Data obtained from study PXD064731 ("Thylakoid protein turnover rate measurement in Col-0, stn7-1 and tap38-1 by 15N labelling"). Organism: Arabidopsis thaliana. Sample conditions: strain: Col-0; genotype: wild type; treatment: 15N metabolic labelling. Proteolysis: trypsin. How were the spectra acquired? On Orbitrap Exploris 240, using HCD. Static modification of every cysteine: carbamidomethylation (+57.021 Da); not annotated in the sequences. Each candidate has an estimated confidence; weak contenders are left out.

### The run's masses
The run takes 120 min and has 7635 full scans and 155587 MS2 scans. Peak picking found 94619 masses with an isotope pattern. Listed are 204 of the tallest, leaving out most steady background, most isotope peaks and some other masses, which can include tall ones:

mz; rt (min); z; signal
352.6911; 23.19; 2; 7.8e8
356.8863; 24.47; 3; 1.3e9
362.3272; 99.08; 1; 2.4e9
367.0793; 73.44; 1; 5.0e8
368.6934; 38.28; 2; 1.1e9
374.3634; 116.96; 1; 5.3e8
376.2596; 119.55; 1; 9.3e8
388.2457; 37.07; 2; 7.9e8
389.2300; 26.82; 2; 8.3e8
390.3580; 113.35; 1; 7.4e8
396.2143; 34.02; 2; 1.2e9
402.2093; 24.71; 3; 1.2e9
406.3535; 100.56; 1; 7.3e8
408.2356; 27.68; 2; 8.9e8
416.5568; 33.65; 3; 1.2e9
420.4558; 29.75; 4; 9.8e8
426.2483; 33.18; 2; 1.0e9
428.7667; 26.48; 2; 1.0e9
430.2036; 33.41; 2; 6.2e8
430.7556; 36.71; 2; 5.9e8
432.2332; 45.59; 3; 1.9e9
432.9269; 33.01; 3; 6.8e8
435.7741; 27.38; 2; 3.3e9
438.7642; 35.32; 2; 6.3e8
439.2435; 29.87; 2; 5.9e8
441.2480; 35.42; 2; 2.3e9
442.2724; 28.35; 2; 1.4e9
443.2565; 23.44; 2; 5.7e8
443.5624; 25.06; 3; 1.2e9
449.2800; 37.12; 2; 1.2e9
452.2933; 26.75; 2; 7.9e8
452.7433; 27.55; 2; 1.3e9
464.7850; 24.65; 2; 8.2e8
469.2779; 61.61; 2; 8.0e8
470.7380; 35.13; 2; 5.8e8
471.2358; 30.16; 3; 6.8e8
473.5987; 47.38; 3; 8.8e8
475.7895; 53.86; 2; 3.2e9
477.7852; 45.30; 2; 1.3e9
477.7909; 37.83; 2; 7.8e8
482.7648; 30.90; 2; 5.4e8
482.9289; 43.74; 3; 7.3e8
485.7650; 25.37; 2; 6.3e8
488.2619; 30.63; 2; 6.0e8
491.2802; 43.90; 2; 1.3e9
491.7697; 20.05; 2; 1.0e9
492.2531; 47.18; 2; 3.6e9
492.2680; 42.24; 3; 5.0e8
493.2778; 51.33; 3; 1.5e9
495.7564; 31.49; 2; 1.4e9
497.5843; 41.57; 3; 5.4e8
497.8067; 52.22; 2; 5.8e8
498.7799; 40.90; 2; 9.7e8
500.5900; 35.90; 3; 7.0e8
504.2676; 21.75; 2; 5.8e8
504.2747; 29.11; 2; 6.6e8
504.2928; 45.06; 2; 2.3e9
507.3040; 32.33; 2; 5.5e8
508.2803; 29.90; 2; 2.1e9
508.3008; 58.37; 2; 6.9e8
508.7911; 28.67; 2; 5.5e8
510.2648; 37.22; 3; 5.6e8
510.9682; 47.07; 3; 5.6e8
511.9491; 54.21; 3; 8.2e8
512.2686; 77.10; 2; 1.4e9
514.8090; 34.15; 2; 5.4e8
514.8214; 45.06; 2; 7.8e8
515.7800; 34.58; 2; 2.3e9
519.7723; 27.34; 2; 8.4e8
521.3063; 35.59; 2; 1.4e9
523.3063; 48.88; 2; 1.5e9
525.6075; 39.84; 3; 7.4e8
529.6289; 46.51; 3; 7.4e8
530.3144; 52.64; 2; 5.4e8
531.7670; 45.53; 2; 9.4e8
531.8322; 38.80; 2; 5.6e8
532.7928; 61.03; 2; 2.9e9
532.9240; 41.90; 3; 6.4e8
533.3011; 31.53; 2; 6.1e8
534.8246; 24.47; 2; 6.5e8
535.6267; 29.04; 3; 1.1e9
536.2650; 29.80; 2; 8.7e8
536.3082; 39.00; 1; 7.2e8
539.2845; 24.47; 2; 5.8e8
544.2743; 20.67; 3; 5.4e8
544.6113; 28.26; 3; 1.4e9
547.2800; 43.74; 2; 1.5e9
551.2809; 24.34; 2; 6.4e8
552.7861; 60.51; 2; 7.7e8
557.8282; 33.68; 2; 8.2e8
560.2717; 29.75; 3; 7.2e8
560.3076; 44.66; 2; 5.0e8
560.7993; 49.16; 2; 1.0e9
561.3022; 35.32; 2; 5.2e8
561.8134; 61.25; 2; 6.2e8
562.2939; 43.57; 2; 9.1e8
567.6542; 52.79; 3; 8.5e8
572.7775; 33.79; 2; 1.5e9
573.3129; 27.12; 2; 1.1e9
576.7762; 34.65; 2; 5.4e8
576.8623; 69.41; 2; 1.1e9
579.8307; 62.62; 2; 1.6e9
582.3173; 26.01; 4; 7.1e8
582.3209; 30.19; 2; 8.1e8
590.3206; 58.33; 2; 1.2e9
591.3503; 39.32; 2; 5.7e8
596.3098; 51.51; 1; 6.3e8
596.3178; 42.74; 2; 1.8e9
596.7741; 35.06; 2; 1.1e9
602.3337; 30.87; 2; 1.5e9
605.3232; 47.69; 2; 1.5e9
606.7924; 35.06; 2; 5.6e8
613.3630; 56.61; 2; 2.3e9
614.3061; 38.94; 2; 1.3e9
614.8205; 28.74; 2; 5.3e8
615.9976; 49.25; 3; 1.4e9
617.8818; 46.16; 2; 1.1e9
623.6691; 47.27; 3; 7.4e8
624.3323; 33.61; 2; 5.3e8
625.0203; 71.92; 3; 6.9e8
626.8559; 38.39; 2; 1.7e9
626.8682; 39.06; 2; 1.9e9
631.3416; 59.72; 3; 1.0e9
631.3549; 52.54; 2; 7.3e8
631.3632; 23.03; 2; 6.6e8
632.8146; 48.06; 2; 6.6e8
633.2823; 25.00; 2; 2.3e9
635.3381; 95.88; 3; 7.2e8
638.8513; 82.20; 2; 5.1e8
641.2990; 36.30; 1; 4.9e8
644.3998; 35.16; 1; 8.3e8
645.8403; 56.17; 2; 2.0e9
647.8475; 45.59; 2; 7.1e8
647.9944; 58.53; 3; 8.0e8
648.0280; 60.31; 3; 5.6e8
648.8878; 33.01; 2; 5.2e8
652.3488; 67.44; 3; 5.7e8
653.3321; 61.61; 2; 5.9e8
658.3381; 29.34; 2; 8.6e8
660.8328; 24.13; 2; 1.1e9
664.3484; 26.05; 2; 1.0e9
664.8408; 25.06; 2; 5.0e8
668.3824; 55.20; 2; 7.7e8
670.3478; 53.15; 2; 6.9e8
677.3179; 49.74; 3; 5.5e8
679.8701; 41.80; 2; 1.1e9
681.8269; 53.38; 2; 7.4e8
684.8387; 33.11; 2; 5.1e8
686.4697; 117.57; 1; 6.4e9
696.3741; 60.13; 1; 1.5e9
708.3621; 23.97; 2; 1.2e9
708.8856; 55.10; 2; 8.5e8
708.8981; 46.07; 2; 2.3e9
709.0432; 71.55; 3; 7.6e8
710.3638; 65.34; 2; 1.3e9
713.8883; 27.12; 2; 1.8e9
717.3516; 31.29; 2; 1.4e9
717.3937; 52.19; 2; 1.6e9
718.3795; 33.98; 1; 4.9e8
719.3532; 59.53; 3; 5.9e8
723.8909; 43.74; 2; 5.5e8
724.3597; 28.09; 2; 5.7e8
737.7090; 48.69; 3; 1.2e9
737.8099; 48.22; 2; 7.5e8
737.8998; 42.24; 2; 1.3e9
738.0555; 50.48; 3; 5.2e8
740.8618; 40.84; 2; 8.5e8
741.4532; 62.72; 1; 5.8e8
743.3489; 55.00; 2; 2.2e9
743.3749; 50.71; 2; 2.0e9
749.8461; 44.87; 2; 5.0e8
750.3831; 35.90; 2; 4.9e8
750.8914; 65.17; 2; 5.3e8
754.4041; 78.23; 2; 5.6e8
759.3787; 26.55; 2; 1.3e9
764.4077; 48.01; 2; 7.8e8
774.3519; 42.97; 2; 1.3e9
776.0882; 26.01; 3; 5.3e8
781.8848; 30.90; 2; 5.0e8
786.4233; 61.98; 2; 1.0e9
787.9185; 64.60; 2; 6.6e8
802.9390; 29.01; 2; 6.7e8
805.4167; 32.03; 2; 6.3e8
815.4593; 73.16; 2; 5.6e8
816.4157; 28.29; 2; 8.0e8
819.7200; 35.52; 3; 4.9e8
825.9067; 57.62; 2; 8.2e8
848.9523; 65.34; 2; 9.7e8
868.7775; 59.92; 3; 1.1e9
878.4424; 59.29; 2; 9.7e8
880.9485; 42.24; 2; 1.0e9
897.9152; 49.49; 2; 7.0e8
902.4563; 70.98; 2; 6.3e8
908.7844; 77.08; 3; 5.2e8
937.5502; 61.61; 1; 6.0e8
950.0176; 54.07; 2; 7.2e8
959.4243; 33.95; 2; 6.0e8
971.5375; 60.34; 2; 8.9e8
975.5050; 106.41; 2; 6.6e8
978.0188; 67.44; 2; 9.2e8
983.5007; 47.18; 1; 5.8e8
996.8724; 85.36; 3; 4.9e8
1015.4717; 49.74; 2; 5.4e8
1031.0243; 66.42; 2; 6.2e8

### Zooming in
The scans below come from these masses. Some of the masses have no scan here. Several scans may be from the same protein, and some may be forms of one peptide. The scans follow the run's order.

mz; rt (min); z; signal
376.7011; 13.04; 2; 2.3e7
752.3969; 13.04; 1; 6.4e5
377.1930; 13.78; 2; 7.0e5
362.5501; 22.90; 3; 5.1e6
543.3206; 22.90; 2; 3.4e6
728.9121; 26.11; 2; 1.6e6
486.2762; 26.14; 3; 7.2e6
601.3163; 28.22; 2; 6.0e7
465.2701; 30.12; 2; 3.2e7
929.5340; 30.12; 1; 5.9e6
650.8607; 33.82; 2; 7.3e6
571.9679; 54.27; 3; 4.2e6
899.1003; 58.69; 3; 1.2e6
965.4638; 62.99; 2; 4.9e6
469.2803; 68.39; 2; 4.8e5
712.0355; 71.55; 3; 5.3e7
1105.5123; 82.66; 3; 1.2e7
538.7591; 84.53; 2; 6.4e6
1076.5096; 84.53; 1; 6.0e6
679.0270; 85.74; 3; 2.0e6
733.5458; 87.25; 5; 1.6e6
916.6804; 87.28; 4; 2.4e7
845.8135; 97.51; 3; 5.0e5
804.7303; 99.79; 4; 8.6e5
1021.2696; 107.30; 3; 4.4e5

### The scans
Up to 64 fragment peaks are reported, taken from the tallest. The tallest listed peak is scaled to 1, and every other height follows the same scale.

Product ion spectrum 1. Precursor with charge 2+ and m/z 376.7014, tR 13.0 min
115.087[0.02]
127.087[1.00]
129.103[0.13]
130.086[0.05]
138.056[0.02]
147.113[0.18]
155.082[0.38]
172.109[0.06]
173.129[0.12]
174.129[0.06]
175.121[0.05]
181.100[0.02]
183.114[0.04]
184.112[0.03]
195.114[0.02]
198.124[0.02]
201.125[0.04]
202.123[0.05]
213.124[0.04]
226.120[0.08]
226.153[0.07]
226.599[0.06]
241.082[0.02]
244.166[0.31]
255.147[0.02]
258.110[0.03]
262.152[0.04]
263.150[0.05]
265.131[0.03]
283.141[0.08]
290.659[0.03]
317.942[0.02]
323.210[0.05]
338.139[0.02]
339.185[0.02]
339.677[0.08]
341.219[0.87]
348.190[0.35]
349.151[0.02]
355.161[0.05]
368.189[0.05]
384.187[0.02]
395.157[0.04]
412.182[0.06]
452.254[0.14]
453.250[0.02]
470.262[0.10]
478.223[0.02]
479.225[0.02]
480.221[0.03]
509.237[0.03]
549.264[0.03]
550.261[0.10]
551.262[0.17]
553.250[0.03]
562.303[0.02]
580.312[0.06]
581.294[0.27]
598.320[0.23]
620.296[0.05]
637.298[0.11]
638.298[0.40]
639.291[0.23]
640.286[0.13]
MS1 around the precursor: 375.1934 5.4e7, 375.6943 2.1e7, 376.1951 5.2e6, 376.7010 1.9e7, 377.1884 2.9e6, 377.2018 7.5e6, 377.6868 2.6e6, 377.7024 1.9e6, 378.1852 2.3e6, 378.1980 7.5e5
Peak identities: 127.087 [a2]; 129.103 [y1-H2O]; 130.086 [y1-NH3]; 147.113 [y1]; 155.082 [b2]; 195.114 [PP internal]; 198.124 [PQ-CO internal]; 226.120 [PQ internal]; 226.153 [y2-H2O]; 244.166 [y2]; 255.147 [a3]; 258.110 [QE internal]; 265.131 [b3-H2O]; 283.141 [b3]; 290.659 [y5-H2O^2]; 323.210 [y3-H2O]; 339.185 [y6-H2O^2]; 339.677 [y6-NH3^2]; 341.219 [y3]; 348.190 [y6^2]; 355.161 [PQE internal]; 368.189 [prec-NH3^2]; 384.187 [a4]; 395.157 [b4-NH3]; 412.182 [b4]; 452.254 [y4-H2O]; 470.262 [y4]; 509.237 [b5]; 549.264 [PQEPP internal]; 580.312 [y5-H2O]; 581.294 [y5-NH3]; 598.320 [y5]
Proposed peptide: GPQEPPK [99%]
From: Photosystem I reaction center subunit VI-2, chloroplastic (PSAH2, Q9SUI6) (or a close relative)

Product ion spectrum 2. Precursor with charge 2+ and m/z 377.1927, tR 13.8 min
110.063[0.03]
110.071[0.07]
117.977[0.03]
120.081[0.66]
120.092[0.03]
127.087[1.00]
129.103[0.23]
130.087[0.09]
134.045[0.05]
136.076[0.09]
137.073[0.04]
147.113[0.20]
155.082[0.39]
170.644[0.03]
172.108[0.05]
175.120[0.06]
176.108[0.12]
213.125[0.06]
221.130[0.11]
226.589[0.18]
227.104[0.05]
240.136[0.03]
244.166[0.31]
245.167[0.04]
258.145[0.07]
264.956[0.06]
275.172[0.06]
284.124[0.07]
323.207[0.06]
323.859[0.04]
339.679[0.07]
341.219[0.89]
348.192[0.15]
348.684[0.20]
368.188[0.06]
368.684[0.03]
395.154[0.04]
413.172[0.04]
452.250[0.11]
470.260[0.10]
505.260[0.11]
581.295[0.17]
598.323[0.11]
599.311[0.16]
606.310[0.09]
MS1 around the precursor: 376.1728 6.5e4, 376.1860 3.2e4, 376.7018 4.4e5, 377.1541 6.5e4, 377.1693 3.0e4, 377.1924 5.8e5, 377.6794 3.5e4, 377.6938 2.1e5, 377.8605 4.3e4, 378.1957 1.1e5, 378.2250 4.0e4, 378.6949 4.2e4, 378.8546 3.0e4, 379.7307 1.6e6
Compared with scan 1, this peptide measures about 0.98 Da heavier. Shared peaks include scan 1's b2, y1, y2, y3 and y4. Shifted by that mass, divided by the ion's charge: scan 1's b3 to 284.124, b4 to 413.172, y5 to 599.311, y6^2 to 348.684.
Peak identities: 127.087 [a2]; 129.103 [y1-H2O]; 130.087 [y1-NH3]; 137.073 [b2-H2O]; 147.113 [y1]; 155.082 [b2]; 227.104 [PQ[Deamidated] internal]; 244.166 [y2]; 284.124 [b3]; 323.207 [y3-H2O]; 339.679 [y6-H2O^2]; 341.219 [y3]; 348.684 [y6^2]; 368.188 [prec-H2O^2]; 368.684 [prec-NH3^2]; 395.154 [b4-H2O]; 413.172 [b4]; 452.250 [y4-H2O]; 470.260 [y4]; 581.295 [y5-H2O]; 599.311 [y5]
Proposed peptide: GPQ[Deamidated]EPPK [98%]
From: Photosystem I reaction center subunit VI-2, chloroplastic (PSAH2, Q9SUI6) (or a close relative)

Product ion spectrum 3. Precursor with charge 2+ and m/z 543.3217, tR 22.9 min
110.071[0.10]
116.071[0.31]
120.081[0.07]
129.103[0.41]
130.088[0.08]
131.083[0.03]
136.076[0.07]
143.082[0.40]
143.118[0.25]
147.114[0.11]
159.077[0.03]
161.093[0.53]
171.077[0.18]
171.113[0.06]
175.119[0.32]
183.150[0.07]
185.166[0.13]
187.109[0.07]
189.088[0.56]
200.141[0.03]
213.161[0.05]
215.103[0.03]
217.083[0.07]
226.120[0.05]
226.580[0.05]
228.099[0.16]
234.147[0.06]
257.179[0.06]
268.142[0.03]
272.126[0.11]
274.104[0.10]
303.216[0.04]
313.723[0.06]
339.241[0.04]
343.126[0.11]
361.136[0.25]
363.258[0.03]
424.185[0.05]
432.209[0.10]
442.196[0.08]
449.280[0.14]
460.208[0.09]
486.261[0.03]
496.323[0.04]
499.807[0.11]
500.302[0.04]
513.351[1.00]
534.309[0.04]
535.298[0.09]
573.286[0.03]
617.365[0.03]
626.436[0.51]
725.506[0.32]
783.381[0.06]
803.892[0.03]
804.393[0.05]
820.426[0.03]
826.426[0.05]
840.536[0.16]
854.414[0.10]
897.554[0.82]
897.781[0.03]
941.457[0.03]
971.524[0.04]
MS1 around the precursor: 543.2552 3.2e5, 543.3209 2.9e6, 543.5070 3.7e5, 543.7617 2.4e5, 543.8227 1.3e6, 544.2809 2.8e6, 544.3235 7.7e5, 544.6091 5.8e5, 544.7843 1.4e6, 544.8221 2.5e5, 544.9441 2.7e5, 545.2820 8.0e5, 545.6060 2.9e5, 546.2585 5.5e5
Peak identities: 131.083 [TG-CO internal]; 159.077 [TG internal]; 161.093 [a2]; 171.077 [b2-H2O]; 175.119 [y1]; 185.166 [VL-CO internal]; 187.109 [DV-CO internal]; 189.088 [b2]; 213.161 [VL internal]; 215.103 [DV internal]; 228.099 [b3-H2O]; 272.126 [GDV internal]; 274.104 [TGD internal]; 303.216 [y2]; 313.723 [y5^2]; 339.241 [PIK internal]; 343.126 [b4-H2O]; 361.136 [b4]; 363.258 [y6^2]; 432.209 [a5]; 442.196 [b5-H2O]; 449.280 [y8^2]; 460.208 [b5]; 496.323 [y4-NH3]; 499.807 [y9^2]; 513.351 [y4]; 534.309 [prec-H2O^2]; 573.286 [b6]; 626.436 [y5]; 725.506 [y6]; 840.536 [y7]; 897.554 [y8]
Proposed peptide: STGDVLPIKR [99%]
From: Photosystem I reaction center subunit VI-2, chloroplastic (PSAH2, Q9SUI6)

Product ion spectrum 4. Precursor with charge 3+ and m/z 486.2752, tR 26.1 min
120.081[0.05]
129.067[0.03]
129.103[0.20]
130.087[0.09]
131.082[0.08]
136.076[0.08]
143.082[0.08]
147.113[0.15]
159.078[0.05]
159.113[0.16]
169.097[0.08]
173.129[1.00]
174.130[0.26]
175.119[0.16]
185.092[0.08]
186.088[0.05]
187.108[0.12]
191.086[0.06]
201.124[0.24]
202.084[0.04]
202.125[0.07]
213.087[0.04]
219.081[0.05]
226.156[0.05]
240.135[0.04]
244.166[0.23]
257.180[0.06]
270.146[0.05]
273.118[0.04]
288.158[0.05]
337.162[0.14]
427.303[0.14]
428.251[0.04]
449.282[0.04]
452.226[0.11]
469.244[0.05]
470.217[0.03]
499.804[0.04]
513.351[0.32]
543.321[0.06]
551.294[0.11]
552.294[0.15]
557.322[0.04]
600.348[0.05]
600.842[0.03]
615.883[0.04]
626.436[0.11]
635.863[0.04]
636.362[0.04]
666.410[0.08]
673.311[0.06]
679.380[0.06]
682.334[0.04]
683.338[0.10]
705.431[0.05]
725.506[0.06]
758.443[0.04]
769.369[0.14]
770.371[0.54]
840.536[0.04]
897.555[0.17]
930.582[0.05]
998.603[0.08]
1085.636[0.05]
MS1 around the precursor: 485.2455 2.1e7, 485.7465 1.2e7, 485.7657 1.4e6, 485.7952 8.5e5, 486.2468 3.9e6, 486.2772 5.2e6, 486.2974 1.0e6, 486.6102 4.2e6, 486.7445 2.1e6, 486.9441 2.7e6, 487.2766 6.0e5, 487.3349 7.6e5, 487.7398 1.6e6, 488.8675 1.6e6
Against scan 3, this peptide measures about 371.17 Da heavier. Shared peaks include scan 3's y1, y4, y5, y6, y7, y8, y8^2 and y9^2.
Peak identities: 159.113 [a2]; 169.097 [b2-H2O]; 175.119 [y1]; 187.108 [b2]; 240.135 [b3-H2O]; 257.180 [y4^2]; 273.118 [SAN internal]; 449.282 [y8^2]; 499.804 [y9^2]; 513.351 [y4]; 543.321 [y10^2]; 600.348 [y11^2]; 626.436 [y5]; 635.863 [y12^2]; 636.362 [y12^2 isotope]; 679.380 [y13^2]; 725.506 [y6]; 840.536 [y7]; 897.555 [y8]; 998.603 [y9]; 1085.636 [y10]
Proposed peptide: VSANSTGDVLPIKR [99%]
From: Photosystem I reaction center subunit VI-2, chloroplastic (PSAH2, Q9SUI6)

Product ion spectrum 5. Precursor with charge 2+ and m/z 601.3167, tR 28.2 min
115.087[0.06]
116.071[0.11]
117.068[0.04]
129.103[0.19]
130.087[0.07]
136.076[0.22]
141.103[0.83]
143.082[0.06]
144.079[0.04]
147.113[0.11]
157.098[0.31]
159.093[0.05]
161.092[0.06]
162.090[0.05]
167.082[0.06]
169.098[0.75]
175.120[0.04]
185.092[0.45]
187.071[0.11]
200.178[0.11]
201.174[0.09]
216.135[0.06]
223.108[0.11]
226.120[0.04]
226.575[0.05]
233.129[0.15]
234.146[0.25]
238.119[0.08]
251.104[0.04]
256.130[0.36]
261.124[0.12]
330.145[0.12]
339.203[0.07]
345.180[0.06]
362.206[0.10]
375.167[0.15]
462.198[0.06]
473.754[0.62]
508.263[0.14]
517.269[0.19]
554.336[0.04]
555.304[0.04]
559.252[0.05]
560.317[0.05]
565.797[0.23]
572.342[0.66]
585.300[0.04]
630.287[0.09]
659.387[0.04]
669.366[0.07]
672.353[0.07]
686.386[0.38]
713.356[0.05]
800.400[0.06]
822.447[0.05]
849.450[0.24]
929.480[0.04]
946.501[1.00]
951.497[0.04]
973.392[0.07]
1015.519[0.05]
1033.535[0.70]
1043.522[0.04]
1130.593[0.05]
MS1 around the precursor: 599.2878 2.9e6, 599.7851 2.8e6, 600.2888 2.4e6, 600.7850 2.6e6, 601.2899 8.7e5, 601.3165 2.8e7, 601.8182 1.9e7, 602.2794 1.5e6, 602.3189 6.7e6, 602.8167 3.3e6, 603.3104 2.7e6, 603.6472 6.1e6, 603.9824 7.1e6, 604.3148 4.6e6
Peak identities: 129.103 [y1-H2O]; 130.087 [y1-NH3]; 136.076 [Y immonium]; 141.103 [a2]; 147.113 [y1]; 157.098 [PS-CO internal]; 167.082 [PS-H2O internal]; 169.098 [b2]; 185.092 [PS internal]; 216.135 [y2-H2O]; 233.129 [PY-CO internal]; 234.146 [y2]; 238.119 [b3-H2O]; 256.130 [b3]; 261.124 [PY internal]; 339.203 [PLQ internal]; 345.180 [y3-NH3]; 362.206 [y3]; 375.167 [PYN internal]; 462.198 [SPYN internal]; 473.754 [y8^2]; 508.263 [y9-H2O^2]; 517.269 [y9^2]; 554.336 [y5-H2O]; 559.252 [PSPYN internal]; 565.797 [y10^2]; 572.342 [y5]; 630.287 [b6]; 686.386 [y6]; 849.450 [y7]; 929.480 [y8-NH3]; 946.501 [y8]; 1015.519 [y9-H2O]; 1033.535 [y9]; 1130.593 [y10]
Proposed peptide: APSPYNPLQSK [99%]
From: Photosystem I reaction center subunit VI-2, chloroplastic (PSAH2, Q9SUI6) (or a close relative)

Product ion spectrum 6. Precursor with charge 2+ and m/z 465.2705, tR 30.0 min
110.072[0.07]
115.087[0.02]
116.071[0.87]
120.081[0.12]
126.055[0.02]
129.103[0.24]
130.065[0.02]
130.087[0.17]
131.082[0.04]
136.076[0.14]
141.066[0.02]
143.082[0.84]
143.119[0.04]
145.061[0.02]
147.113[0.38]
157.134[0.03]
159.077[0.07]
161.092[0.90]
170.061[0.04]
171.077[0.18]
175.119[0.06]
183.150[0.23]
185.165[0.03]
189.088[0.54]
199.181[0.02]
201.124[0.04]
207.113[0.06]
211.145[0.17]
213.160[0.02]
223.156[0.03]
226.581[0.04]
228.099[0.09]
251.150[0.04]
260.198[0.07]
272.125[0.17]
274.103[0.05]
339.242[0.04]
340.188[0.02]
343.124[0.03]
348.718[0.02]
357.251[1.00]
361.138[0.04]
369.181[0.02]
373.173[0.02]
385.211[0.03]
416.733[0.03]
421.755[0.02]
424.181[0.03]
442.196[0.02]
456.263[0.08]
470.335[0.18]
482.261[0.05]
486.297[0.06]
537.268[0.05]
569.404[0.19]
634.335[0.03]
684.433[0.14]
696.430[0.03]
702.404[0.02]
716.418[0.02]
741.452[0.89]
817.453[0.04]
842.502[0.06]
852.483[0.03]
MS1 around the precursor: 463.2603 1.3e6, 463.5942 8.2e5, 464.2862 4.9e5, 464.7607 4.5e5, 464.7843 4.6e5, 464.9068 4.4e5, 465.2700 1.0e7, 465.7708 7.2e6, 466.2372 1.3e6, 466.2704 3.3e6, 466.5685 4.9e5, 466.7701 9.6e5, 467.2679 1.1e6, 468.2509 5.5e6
Compared with scan 3, the neutral mass is about 156.10 Da lighter. The peaks in common include that scan's b2 and b4. Moved by the same mass: that scan's y2 to 147.113 (y1 here), y4 to 357.251 (y3 here), y5 to 470.335 (y4 here), y6 to 569.404 (y5 here), y7 to 684.433 (y6 here).
Peak identities: 129.103 [y1-H2O]; 130.087 [y1-NH3]; 131.082 [TG-CO internal]; 141.066 [TG-H2O internal]; 147.113 [y1]; 159.077 [TG internal]; 161.092 [a2]; 171.077 [b2-H2O]; 183.150 [LP-CO internal]; 185.165 [VL-CO internal]; 189.088 [b2]; 211.145 [LP internal]; 213.160 [VL internal]; 228.099 [b3-H2O]; 260.198 [y2]; 272.125 [GDV internal]; 274.103 [TGD internal]; 339.242 [y3-H2O]; 343.124 [b4-H2O]; 357.251 [y3]; 361.138 [b4]; 373.173 [TGDV internal]; 385.211 [GDVL internal]; 421.755 [y8^2]; 442.196 [b5-H2O]; 456.263 [prec-H2O^2]; 470.335 [y4]; 569.404 [y5]; 684.433 [y6]; 741.452 [y7]; 842.502 [y8]
Proposed peptide: STGDVLPIK [99%]
From: Photosystem I reaction center subunit VI-2, chloroplastic (PSAH2, Q9SUI6)

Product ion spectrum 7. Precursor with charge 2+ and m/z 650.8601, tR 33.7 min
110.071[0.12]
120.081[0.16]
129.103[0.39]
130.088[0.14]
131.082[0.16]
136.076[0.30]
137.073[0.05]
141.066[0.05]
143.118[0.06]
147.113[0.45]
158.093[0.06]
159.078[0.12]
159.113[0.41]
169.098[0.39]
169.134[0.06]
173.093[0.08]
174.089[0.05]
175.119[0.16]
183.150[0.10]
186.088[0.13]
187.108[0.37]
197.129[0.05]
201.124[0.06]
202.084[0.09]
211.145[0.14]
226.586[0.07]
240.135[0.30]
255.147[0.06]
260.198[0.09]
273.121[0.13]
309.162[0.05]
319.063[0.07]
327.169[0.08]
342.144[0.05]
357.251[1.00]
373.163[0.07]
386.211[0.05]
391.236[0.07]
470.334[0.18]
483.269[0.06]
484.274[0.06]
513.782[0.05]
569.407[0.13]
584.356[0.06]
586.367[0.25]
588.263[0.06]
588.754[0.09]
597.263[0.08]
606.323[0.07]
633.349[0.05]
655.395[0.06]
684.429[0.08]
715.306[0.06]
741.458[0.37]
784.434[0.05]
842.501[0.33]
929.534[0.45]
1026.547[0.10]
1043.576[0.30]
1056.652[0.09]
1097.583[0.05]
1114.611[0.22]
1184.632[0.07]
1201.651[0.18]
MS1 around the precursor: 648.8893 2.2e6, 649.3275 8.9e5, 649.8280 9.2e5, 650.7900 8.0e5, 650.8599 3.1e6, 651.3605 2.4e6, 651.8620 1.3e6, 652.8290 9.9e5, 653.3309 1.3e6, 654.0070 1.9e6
Against scan 4, this peptide measures about 156.10 Da lighter. Recurring here: that scan's b2. Shifted by that mass: that scan's y4 to 357.251 (y3 here), y5 to 470.334 (y4 here), y6 to 569.407 (y5 here), y7 to 684.429 (y6 here), y8 to 741.458 (y7 here).
Peak identities: 129.103 [y1-H2O]; 130.088 [y1-NH3]; 131.082 [SA-CO internal]; 141.066 [SA-H2O internal]; 147.113 [y1]; 158.093 [AN-CO internal]; 159.078 [SA internal]; 159.113 [a2]; 169.098 [b2-H2O]; 174.089 [NS-CO internal]; 183.150 [LP-CO internal]; 186.088 [AN internal]; 187.108 [b2]; 202.084 [NS internal]; 211.145 [LP internal]; 240.135 [b3-H2O]; 260.198 [y2]; 273.121 [SAN internal]; 357.251 [y3]; 470.334 [y4]; 513.782 [y10-NH3^2]; 569.407 [y5]; 684.429 [y6]; 741.458 [y7]; 842.501 [y8]; 929.534 [y9]; 1026.547 [y10-NH3]; 1043.576 [y10]; 1097.583 [y11-NH3]; 1114.611 [y11]; 1184.632 [y12-NH3]; 1201.651 [y12]
Proposed peptide: VSANSTGDVLPIK [99%]
From: Photosystem I reaction center subunit VI-2, chloroplastic (PSAH2, Q9SUI6)

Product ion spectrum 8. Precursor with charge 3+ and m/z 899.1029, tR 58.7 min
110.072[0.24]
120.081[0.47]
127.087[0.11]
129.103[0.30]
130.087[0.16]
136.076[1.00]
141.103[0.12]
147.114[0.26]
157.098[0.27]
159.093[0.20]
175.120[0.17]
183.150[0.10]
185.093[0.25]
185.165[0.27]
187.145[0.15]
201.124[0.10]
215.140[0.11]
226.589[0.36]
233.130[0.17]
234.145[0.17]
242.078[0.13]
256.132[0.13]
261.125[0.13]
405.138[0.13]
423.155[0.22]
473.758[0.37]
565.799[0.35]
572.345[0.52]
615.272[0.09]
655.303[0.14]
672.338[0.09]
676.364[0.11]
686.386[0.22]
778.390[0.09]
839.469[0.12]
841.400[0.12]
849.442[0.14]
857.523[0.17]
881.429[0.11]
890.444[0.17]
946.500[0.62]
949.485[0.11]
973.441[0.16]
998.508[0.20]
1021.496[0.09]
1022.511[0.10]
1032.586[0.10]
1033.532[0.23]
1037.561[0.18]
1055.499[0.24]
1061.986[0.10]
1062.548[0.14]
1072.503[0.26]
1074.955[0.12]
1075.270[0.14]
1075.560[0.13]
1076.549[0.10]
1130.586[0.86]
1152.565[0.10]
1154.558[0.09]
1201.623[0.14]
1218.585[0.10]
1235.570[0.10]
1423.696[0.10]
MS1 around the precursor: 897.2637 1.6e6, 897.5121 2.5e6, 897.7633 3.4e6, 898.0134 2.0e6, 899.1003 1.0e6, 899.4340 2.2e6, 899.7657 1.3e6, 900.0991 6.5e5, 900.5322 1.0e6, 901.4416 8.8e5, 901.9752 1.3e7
Compared with scan 5, this peptide measures about 1493.67 Da heavier. Shared peaks include scan 5's y5, y6, y7, y8, y8^2, y9, y10 and y10^2.
Peak identities: 129.103 [y1-H2O]; 130.087 [y1-NH3]; 136.076 [Y immonium]; 147.114 [y1]; 157.098 [PS-CO internal]; 159.093 [W immonium]; 185.093 [PS internal]; 233.130 [PY-CO internal]; 234.145 [y2]; 256.132 [APS internal]; 261.125 [PY internal]; 423.155 [YGSD internal]; 473.758 [y8^2]; 565.799 [y10^2]; 572.345 [y5]; 655.303 [b7-NH3]; 672.338 [b7]; 686.386 [y6]; 849.442 [y7]; 946.500 [y8]; 973.441 [b9]; 1033.532 [y9]; 1072.503 [b10]; 1130.586 [y10]; 1201.623 [y11]; 1235.570 [b11]
Proposed peptide: LGNTTGQWDVYGSDAPSPYNPLQSK [99%]
From: Photosystem I reaction center subunit VI-2, chloroplastic (PSAH2, Q9SUI6) (or a close relative)

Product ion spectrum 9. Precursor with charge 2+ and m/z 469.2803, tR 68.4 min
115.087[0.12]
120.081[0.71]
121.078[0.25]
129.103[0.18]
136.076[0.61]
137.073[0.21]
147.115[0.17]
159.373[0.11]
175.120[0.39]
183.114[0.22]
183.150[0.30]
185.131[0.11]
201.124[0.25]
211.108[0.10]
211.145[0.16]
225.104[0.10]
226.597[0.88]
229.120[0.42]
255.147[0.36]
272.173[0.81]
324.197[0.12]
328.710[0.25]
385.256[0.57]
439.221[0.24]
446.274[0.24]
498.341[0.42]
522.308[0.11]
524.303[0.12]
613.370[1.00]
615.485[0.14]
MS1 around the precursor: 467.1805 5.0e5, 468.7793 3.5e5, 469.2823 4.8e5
Peak identities: none
Proposed peptide: none found

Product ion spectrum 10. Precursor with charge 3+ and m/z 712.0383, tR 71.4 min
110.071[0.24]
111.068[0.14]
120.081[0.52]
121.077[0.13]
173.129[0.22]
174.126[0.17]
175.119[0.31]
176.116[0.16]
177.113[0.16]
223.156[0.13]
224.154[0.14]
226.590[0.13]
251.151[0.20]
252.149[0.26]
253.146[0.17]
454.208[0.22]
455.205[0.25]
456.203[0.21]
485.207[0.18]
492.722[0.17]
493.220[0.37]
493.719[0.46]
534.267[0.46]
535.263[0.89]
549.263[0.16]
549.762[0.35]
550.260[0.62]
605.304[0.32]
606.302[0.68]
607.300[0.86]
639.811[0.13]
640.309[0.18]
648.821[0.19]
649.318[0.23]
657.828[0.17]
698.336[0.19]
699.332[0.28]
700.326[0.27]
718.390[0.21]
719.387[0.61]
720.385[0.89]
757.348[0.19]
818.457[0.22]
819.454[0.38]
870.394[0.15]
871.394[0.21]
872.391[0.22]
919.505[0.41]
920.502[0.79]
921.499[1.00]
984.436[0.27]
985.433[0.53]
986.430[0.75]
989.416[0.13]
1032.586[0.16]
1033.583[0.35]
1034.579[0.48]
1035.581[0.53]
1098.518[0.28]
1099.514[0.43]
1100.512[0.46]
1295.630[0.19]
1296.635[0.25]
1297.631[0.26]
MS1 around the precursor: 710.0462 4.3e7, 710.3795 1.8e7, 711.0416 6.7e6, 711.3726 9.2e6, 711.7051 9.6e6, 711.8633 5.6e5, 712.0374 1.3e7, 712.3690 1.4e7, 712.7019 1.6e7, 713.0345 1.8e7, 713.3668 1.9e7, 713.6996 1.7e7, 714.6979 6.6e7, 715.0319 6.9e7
Peak identities: 120.081 [F immonium]; 648.821 [y11-H2O^2]; 649.318 [y11-NH3^2]; 657.828 [y11^2]; 819.454 [b8]; 1296.635 [y11-H2O]; 1297.631 [y11-NH3]
Proposed peptide: GKRTGVYGAFLLACYDVDK with an M+1 precursor [20%]; else ISQSGDDAVEVLRVCSASLK [5%]; else ESKKEGAPSLISSGTGNSSAAR [5%]; else other [70%]
The evidence is split between these peptides.
From: DNA ligase 1 (LIG1, Q42572), if the peptide is right

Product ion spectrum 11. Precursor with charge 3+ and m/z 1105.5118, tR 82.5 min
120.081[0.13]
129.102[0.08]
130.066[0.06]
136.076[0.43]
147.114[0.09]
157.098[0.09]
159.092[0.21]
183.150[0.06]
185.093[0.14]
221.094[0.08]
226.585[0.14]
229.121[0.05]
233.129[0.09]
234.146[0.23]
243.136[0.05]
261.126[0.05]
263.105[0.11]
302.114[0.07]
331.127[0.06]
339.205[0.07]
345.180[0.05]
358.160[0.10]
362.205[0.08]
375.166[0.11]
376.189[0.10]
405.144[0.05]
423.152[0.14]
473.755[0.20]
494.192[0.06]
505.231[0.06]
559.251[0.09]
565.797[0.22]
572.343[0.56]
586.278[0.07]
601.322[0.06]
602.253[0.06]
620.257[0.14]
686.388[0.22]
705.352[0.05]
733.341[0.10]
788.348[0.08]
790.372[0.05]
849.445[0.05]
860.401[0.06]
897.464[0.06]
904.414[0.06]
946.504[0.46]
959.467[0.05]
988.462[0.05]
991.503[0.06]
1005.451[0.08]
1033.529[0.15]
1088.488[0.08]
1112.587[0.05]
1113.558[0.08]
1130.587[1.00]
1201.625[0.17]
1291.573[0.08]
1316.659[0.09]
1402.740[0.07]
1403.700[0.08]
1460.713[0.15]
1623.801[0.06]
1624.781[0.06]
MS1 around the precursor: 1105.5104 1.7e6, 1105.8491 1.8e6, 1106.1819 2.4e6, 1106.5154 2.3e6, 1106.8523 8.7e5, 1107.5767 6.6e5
Relative to scan 8, the neutral mass is about 619.23 Da heavier. The peaks in common include that scan's y6, y7, y8, y8^2, y9, y10, y10^2 and y11. Moved by the same mass: that scan's b7 to 1291.573 (b12 here).
Peak identities: 120.081 [F immonium]; 129.102 [y1-H2O]; 136.076 [Y immonium]; 147.114 [y1]; 157.098 [PS-CO internal]; 159.092 [W immonium]; 185.093 [PS internal]; 221.094 [YG internal]; 229.121 [DL internal]; 233.129 [PY-CO internal]; 234.146 [y2]; 243.136 [LE internal]; 261.126 [PY internal]; 263.105 [b2]; 302.114 [WD internal]; 331.127 [GSDA internal]; 339.205 [PLQ internal]; 345.180 [y3-NH3]; 358.160 [DLE internal]; 362.205 [y3]; 375.166 [PYN internal]; 376.189 [b3]; 423.152 [YGSD internal]; 473.755 [y8^2]; 505.231 [b4]; 559.251 [PSPYN internal]; 565.797 [y10^2]; 572.343 [y5]; 601.322 [y11^2]; 602.253 [b5-H2O]; 620.257 [b5]; 686.388 [y6]; 705.352 [a6]; 733.341 [b6]; 790.372 [b7]; 849.445 [y7]; 904.414 [b8]; 946.504 [y8]; 1005.451 [b9]; 1033.529 [y9]; 1088.488 [b10-H2O]; 1112.587 [y10-H2O]; 1113.558 [y10-NH3]; 1130.587 [y10]; 1201.625 [y11]; 1291.573 [b12]; 1316.659 [y12]; 1403.700 [y13]; 1460.713 [y14]
Proposed peptide: FDLEDLGNTTGQWDVYGSDAPSPYNPLQSK [99%]
From: Photosystem I reaction center subunit VI-2, chloroplastic (PSAH2, Q9SUI6) (or a close relative)

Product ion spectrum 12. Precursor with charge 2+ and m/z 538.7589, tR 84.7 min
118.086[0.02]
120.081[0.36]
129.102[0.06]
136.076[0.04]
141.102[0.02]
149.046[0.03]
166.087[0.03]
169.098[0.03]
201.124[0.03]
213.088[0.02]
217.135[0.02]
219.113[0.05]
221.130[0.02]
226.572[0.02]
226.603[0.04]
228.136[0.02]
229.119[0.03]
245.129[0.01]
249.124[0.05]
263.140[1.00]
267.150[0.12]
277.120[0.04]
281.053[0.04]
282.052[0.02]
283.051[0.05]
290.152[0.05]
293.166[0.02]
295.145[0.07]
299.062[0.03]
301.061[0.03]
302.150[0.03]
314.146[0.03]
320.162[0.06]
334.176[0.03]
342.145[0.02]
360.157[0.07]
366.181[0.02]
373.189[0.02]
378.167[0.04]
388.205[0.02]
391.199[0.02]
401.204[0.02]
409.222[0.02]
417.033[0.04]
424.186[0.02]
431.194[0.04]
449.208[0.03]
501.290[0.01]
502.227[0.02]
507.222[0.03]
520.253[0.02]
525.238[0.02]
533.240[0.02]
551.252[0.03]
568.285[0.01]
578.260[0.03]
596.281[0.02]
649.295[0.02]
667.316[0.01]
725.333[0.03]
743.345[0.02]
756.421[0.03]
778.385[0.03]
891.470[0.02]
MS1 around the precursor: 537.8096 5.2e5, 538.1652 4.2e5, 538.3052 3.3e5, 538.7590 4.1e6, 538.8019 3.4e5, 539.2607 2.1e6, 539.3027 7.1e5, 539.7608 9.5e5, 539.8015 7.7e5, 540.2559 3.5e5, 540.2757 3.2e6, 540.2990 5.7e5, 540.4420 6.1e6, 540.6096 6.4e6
Peak identities: 120.081 [F immonium]; 141.102 [AP-CO internal]; 166.087 [y1]; 169.098 [AP internal]; 219.113 [FA internal]; 221.130 [TF-CO internal]; 245.129 [y2-H2O]; 249.124 [TF internal]; 263.140 [y2]; 267.150 [a2]; 277.120 [FE internal]; 290.152 [FAA internal]; 295.145 [b2]; 302.150 [TFA-H2O internal]; 320.162 [TFA internal]; 334.176 [y3]; 360.157 [FET-H2O internal]; 378.167 [FET internal]; 391.199 [TFAA internal]; 424.186 [b3]; 449.208 [ETFA internal]; 507.222 [b4-H2O]; 525.238 [b4]; 725.333 [b6-H2O]; 743.345 [b6]
Proposed peptide: FFETFAAPF [98%]
From: Photosystem I reaction center subunit VI-2, chloroplastic (PSAH2, Q9SUI6) (or a close relative)

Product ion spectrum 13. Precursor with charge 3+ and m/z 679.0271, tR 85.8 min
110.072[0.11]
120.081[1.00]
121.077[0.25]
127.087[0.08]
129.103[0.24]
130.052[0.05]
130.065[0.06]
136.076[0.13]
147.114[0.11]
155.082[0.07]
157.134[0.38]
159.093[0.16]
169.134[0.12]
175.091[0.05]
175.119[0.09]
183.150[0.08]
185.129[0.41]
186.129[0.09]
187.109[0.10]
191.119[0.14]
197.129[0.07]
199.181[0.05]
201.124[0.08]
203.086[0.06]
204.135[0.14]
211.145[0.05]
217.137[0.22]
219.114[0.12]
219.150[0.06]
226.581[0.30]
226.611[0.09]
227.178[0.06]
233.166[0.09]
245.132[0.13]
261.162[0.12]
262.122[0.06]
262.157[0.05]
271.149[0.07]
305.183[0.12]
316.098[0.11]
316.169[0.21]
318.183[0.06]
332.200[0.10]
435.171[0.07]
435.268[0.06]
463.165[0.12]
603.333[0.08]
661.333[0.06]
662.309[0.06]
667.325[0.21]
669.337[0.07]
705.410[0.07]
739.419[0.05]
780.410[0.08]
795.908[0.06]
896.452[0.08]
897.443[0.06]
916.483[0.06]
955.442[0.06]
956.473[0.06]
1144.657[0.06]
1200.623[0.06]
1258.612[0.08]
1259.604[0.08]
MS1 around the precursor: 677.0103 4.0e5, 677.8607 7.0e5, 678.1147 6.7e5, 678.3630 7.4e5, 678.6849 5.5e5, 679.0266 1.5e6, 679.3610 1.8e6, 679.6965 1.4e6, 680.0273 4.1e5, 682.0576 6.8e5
Peak identities: none
Proposed peptide: no reliable match

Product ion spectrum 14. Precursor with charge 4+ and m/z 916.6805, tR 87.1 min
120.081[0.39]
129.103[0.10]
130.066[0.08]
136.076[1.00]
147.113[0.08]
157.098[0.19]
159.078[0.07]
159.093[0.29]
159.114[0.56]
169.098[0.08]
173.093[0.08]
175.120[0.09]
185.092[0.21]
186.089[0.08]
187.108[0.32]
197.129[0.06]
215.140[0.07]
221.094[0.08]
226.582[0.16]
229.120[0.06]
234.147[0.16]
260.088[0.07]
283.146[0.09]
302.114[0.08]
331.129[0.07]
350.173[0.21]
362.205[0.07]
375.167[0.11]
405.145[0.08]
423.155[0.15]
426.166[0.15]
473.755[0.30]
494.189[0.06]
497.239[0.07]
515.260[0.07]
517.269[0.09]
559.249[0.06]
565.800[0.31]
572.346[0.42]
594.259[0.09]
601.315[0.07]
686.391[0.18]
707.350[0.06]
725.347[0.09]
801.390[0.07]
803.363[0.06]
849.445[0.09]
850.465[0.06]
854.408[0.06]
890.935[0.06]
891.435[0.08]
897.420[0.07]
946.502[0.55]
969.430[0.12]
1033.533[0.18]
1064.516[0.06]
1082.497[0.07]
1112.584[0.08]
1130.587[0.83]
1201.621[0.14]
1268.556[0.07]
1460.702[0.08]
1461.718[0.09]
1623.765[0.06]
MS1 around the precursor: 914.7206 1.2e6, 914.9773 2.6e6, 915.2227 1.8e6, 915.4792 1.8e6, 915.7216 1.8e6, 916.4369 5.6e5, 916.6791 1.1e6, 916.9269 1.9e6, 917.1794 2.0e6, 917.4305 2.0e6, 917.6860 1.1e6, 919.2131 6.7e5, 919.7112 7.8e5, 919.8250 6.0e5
Compared with scan 11, the neutral mass is about 349.18 Da heavier. Shared peaks include that scan's y8, y8^2, y9, y10, y10^2, y11, y11^2 and y14. Shifted by that mass: scan 11's b4 to 854.408 (b7 here), b5 to 969.430 (b8 here), b6 to 1082.497 (b9 here).
Peak identities: 120.081 [F immonium]; 129.103 [y1-H2O]; 136.076 [Y immonium]; 147.113 [y1]; 157.098 [PS-CO internal]; 159.078 [TG internal]; 159.093 [W immonium]; 159.114 [a2]; 169.098 [b2-H2O]; 173.093 [y3-NH3^2]; 185.092 [PS internal]; 186.089 [GQ internal]; 187.108 [b2]; 221.094 [YG internal]; 229.120 [DL internal]; 234.147 [y2]; 260.088 [GSD internal]; 302.114 [WD internal]; 350.173 [b3]; 362.205 [y3]; 375.167 [PYN internal]; 423.155 [YGSD internal]; 426.166 [YFD internal]; 473.755 [y8^2]; 497.239 [b4]; 517.269 [y9^2]; 559.249 [PSPYN internal]; 565.800 [y10^2]; 572.346 [y5]; 594.259 [b5-H2O]; 601.315 [y11^2]; 686.391 [y6]; 707.350 [b6-H2O]; 725.347 [b6]; 849.445 [y7]; 854.408 [b7]; 946.502 [y8]; 969.430 [b8]; 1033.533 [y9]; 1082.497 [b9]; 1112.584 [y10-H2O]; 1130.587 [y10]; 1201.621 [y11]; 1460.702 [y14]; 1623.765 [y15]
Proposed peptide: SVYFDLEDLGNTTGQWDVYGSDAPSPYNPLQSK [99%]
From: Photosystem I reaction center subunit VI-2, chloroplastic (PSAH2, Q9SUI6) (or a close relative)

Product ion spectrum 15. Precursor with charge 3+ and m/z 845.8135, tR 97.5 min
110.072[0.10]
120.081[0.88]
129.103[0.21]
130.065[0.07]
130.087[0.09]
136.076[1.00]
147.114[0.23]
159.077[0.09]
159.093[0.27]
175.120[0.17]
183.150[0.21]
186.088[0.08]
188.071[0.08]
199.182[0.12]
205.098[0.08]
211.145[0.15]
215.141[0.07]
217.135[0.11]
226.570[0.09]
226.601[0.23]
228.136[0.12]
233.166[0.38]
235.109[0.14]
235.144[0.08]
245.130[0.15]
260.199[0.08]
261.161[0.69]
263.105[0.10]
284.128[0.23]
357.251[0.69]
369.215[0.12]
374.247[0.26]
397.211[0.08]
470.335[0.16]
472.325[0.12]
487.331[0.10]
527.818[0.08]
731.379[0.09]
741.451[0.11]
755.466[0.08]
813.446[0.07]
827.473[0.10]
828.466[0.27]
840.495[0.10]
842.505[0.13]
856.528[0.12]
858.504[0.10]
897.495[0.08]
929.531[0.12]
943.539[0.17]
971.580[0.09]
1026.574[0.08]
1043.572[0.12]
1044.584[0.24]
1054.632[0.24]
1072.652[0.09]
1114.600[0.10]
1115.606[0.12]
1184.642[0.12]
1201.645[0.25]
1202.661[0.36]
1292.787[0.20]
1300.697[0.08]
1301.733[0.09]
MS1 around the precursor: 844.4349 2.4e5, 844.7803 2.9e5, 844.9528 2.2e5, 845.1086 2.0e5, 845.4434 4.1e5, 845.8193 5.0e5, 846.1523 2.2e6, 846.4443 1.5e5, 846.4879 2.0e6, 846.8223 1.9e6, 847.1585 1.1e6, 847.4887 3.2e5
Against scan 7, the neutral mass is about 1234.71 Da heavier. Shared peaks include scan 7's y3, y4, y7, y8, y9, y10, y11 and y12.
Peak identities: 120.081 [F immonium]; 129.103 [y1-H2O]; 130.087 [y1-NH3]; 136.076 [Y immonium]; 147.114 [y1]; 159.077 [SA internal]; 183.150 [LP-CO internal]; 186.088 [AN internal]; 211.145 [LP internal]; 215.141 [LT internal]; 228.136 [LGG internal]; 233.166 [a2]; 260.199 [y2]; 261.161 [b2]; 357.251 [y3]; 374.247 [b3]; 470.335 [y4]; 487.331 [b4]; 741.451 [y7]; 840.495 [b9-H2O]; 842.505 [y8]; 858.504 [b9]; 929.531 [y9]; 971.580 [b10]; 1043.572 [y10]; 1054.632 [b11-H2O]; 1072.652 [b11]; 1114.600 [y11]; 1115.606 [y11 isotope]; 1201.645 [y12]; 1300.697 [y13]
Proposed peptide: FLILGGGSLLTYVSANSTGDVLPIK [99%]
From: Photosystem I reaction center subunit VI-2, chloroplastic (PSAH2, Q9SUI6)

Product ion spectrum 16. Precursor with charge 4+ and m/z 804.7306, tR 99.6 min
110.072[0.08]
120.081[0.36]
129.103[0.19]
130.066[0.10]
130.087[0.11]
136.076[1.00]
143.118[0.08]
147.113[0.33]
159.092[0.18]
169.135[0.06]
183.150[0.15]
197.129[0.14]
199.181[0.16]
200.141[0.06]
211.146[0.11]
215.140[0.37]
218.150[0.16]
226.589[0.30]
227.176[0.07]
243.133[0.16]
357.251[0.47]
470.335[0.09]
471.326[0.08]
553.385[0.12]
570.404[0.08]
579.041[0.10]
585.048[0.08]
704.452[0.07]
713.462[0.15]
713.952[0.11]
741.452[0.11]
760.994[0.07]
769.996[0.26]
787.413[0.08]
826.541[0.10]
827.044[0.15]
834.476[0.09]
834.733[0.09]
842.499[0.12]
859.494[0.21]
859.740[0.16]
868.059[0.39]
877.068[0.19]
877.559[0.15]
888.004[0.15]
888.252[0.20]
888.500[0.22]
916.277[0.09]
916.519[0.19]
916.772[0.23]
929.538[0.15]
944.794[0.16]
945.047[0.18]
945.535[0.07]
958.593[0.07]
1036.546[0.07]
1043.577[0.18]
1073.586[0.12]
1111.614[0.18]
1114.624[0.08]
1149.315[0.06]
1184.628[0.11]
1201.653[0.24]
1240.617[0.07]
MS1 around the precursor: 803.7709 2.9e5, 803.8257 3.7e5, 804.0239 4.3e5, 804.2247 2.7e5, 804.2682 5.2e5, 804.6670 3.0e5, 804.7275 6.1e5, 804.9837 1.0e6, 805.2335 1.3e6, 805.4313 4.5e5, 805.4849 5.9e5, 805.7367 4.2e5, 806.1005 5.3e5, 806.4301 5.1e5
Relative to scan 15, this peptide measures about 680.47 Da heavier. The peaks in common include scan 15's y3, y4, y7, y8, y9, y10, y11 and y12.
Peak identities: 120.081 [F immonium]; 129.103 [y1-H2O]; 130.087 [y1-NH3]; 136.076 [Y immonium]; 147.113 [y1]; 183.150 [LP-CO internal]; 197.129 [LT-H2O internal]; 199.181 [LL-CO internal]; 211.146 [LP internal]; 215.140 [LT internal]; 227.176 [LL internal]; 357.251 [y3]; 470.335 [y4]; 471.326 [b8^2]; 553.385 [b5]; 585.048 [b17^3]; 704.452 [b14-H2O^2]; 713.462 [b14^2]; 741.452 [y7]; 760.994 [b15-H2O^2]; 769.996 [b15^2]; 826.541 [b16^2]; 827.044 [b16^2 isotope]; 842.499 [y8]; 868.059 [b17-H2O^2]; 877.068 [b17^2]; 888.500 [y26^3]; 929.538 [y9]; 958.593 [b18^2]; 1043.577 [y10]; 1114.624 [y11]; 1184.628 [y12-NH3]; 1201.653 [y12]
Proposed peptide: RGLLLKFLILGGGSLLTYVSANSTGDVLPIK [99%]
From: Photosystem I reaction center subunit VI-2, chloroplastic (PSAH2, Q9SUI6)

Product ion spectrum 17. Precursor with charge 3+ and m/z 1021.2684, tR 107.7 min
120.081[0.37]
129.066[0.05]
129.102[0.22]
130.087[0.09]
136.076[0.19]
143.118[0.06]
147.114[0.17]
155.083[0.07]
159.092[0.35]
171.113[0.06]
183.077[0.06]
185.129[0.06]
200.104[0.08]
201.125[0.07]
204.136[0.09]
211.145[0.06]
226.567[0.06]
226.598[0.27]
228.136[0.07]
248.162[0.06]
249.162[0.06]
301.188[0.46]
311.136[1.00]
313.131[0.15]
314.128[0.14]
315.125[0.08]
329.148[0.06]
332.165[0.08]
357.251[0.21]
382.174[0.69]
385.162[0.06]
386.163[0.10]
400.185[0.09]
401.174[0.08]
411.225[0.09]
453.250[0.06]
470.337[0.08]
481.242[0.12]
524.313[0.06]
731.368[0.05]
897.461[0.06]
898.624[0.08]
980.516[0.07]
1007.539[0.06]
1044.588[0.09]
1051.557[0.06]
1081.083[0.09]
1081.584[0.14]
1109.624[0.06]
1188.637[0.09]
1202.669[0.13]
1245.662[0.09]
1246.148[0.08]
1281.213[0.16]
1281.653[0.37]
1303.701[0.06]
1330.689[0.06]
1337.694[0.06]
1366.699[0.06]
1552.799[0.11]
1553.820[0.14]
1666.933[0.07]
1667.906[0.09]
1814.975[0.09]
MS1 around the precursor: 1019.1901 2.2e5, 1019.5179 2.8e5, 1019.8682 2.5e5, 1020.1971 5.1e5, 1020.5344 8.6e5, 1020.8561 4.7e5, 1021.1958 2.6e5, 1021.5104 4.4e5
Peak identities: 120.081 [F immonium]; 129.102 [y1-H2O]; 130.087 [y1-NH3]; 136.076 [Y immonium]; 143.118 [a2]; 147.114 [y1]; 171.113 [b2]; 357.251 [y3]; 470.337 [y4]; 898.624 [b8]; 1202.669 [y12]
Proposed peptide: GLLLKFLILGGGSLLTYVSATSTGEVLPIK with an M+1 precursor [60%]; else other [40%]
From: Photosystem I reaction center subunit VI-1, chloroplastic (PSAH1, Q9SUI7), if the peptide is right

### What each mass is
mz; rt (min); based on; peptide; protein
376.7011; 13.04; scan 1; GPQEPPK; PSAH2 (or a close relative)
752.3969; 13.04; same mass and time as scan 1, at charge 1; GPQEPPK; PSAH2 (or a close relative)
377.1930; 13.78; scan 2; GPQ[Deamidated]EPPK; PSAH2 (or a close relative)
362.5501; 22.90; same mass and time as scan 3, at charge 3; STGDVLPIKR; PSAH2
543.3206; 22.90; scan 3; STGDVLPIKR; PSAH2
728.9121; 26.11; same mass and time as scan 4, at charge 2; VSANSTGDVLPIKR; PSAH2
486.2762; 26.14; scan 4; VSANSTGDVLPIKR; PSAH2
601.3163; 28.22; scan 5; APSPYNPLQSK; PSAH2 (or a close relative)
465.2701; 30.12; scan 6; STGDVLPIK; PSAH2
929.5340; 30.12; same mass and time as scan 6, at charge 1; STGDVLPIK; PSAH2
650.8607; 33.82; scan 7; VSANSTGDVLPIK; PSAH2
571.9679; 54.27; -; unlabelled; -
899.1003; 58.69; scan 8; LGNTTGQWDVYGSDAPSPYNPLQSK; PSAH2 (or a close relative)
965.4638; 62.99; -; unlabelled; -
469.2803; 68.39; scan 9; unlabelled; -
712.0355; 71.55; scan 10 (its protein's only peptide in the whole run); GKRTGVYGAFLLACYDVDK with an M+1 precursor (only a guess); LIG1, if the peptide is right (rests on one peptide)
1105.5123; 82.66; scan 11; FDLEDLGNTTGQWDVYGSDAPSPYNPLQSK; PSAH2 (or a close relative)
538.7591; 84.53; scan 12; FFETFAAPF; PSAH2 (or a close relative)
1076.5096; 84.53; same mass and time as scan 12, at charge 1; FFETFAAPF; PSAH2 (or a close relative)
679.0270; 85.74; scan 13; unlabelled; -
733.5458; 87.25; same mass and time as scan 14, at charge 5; SVYFDLEDLGNTTGQWDVYGSDAPSPYNPLQSK; PSAH2 (or a close relative)
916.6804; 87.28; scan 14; SVYFDLEDLGNTTGQWDVYGSDAPSPYNPLQSK; PSAH2 (or a close relative)
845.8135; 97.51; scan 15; FLILGGGSLLTYVSANSTGDVLPIK; PSAH2
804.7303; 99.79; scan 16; RGLLLKFLILGGGSLLTYVSANSTGDVLPIK; PSAH2
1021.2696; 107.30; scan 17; GLLLKFLILGGGSLLTYVSATSTGEVLPIK with an M+1 precursor (uncertain); PSAH1, if the peptide is right

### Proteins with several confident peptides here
- Scans 1, 2, 3, 4, 5, 6, 7, 8, 11, 12, 14, 15 and 16: 12 peptides of Photosystem I reaction center subunit VI-2, chloroplastic (PSAH2, Q9SUI6). These scans cover residues 56-97 and 100-138 of its 145 residues. 6 of the peptides could also come from a close relative.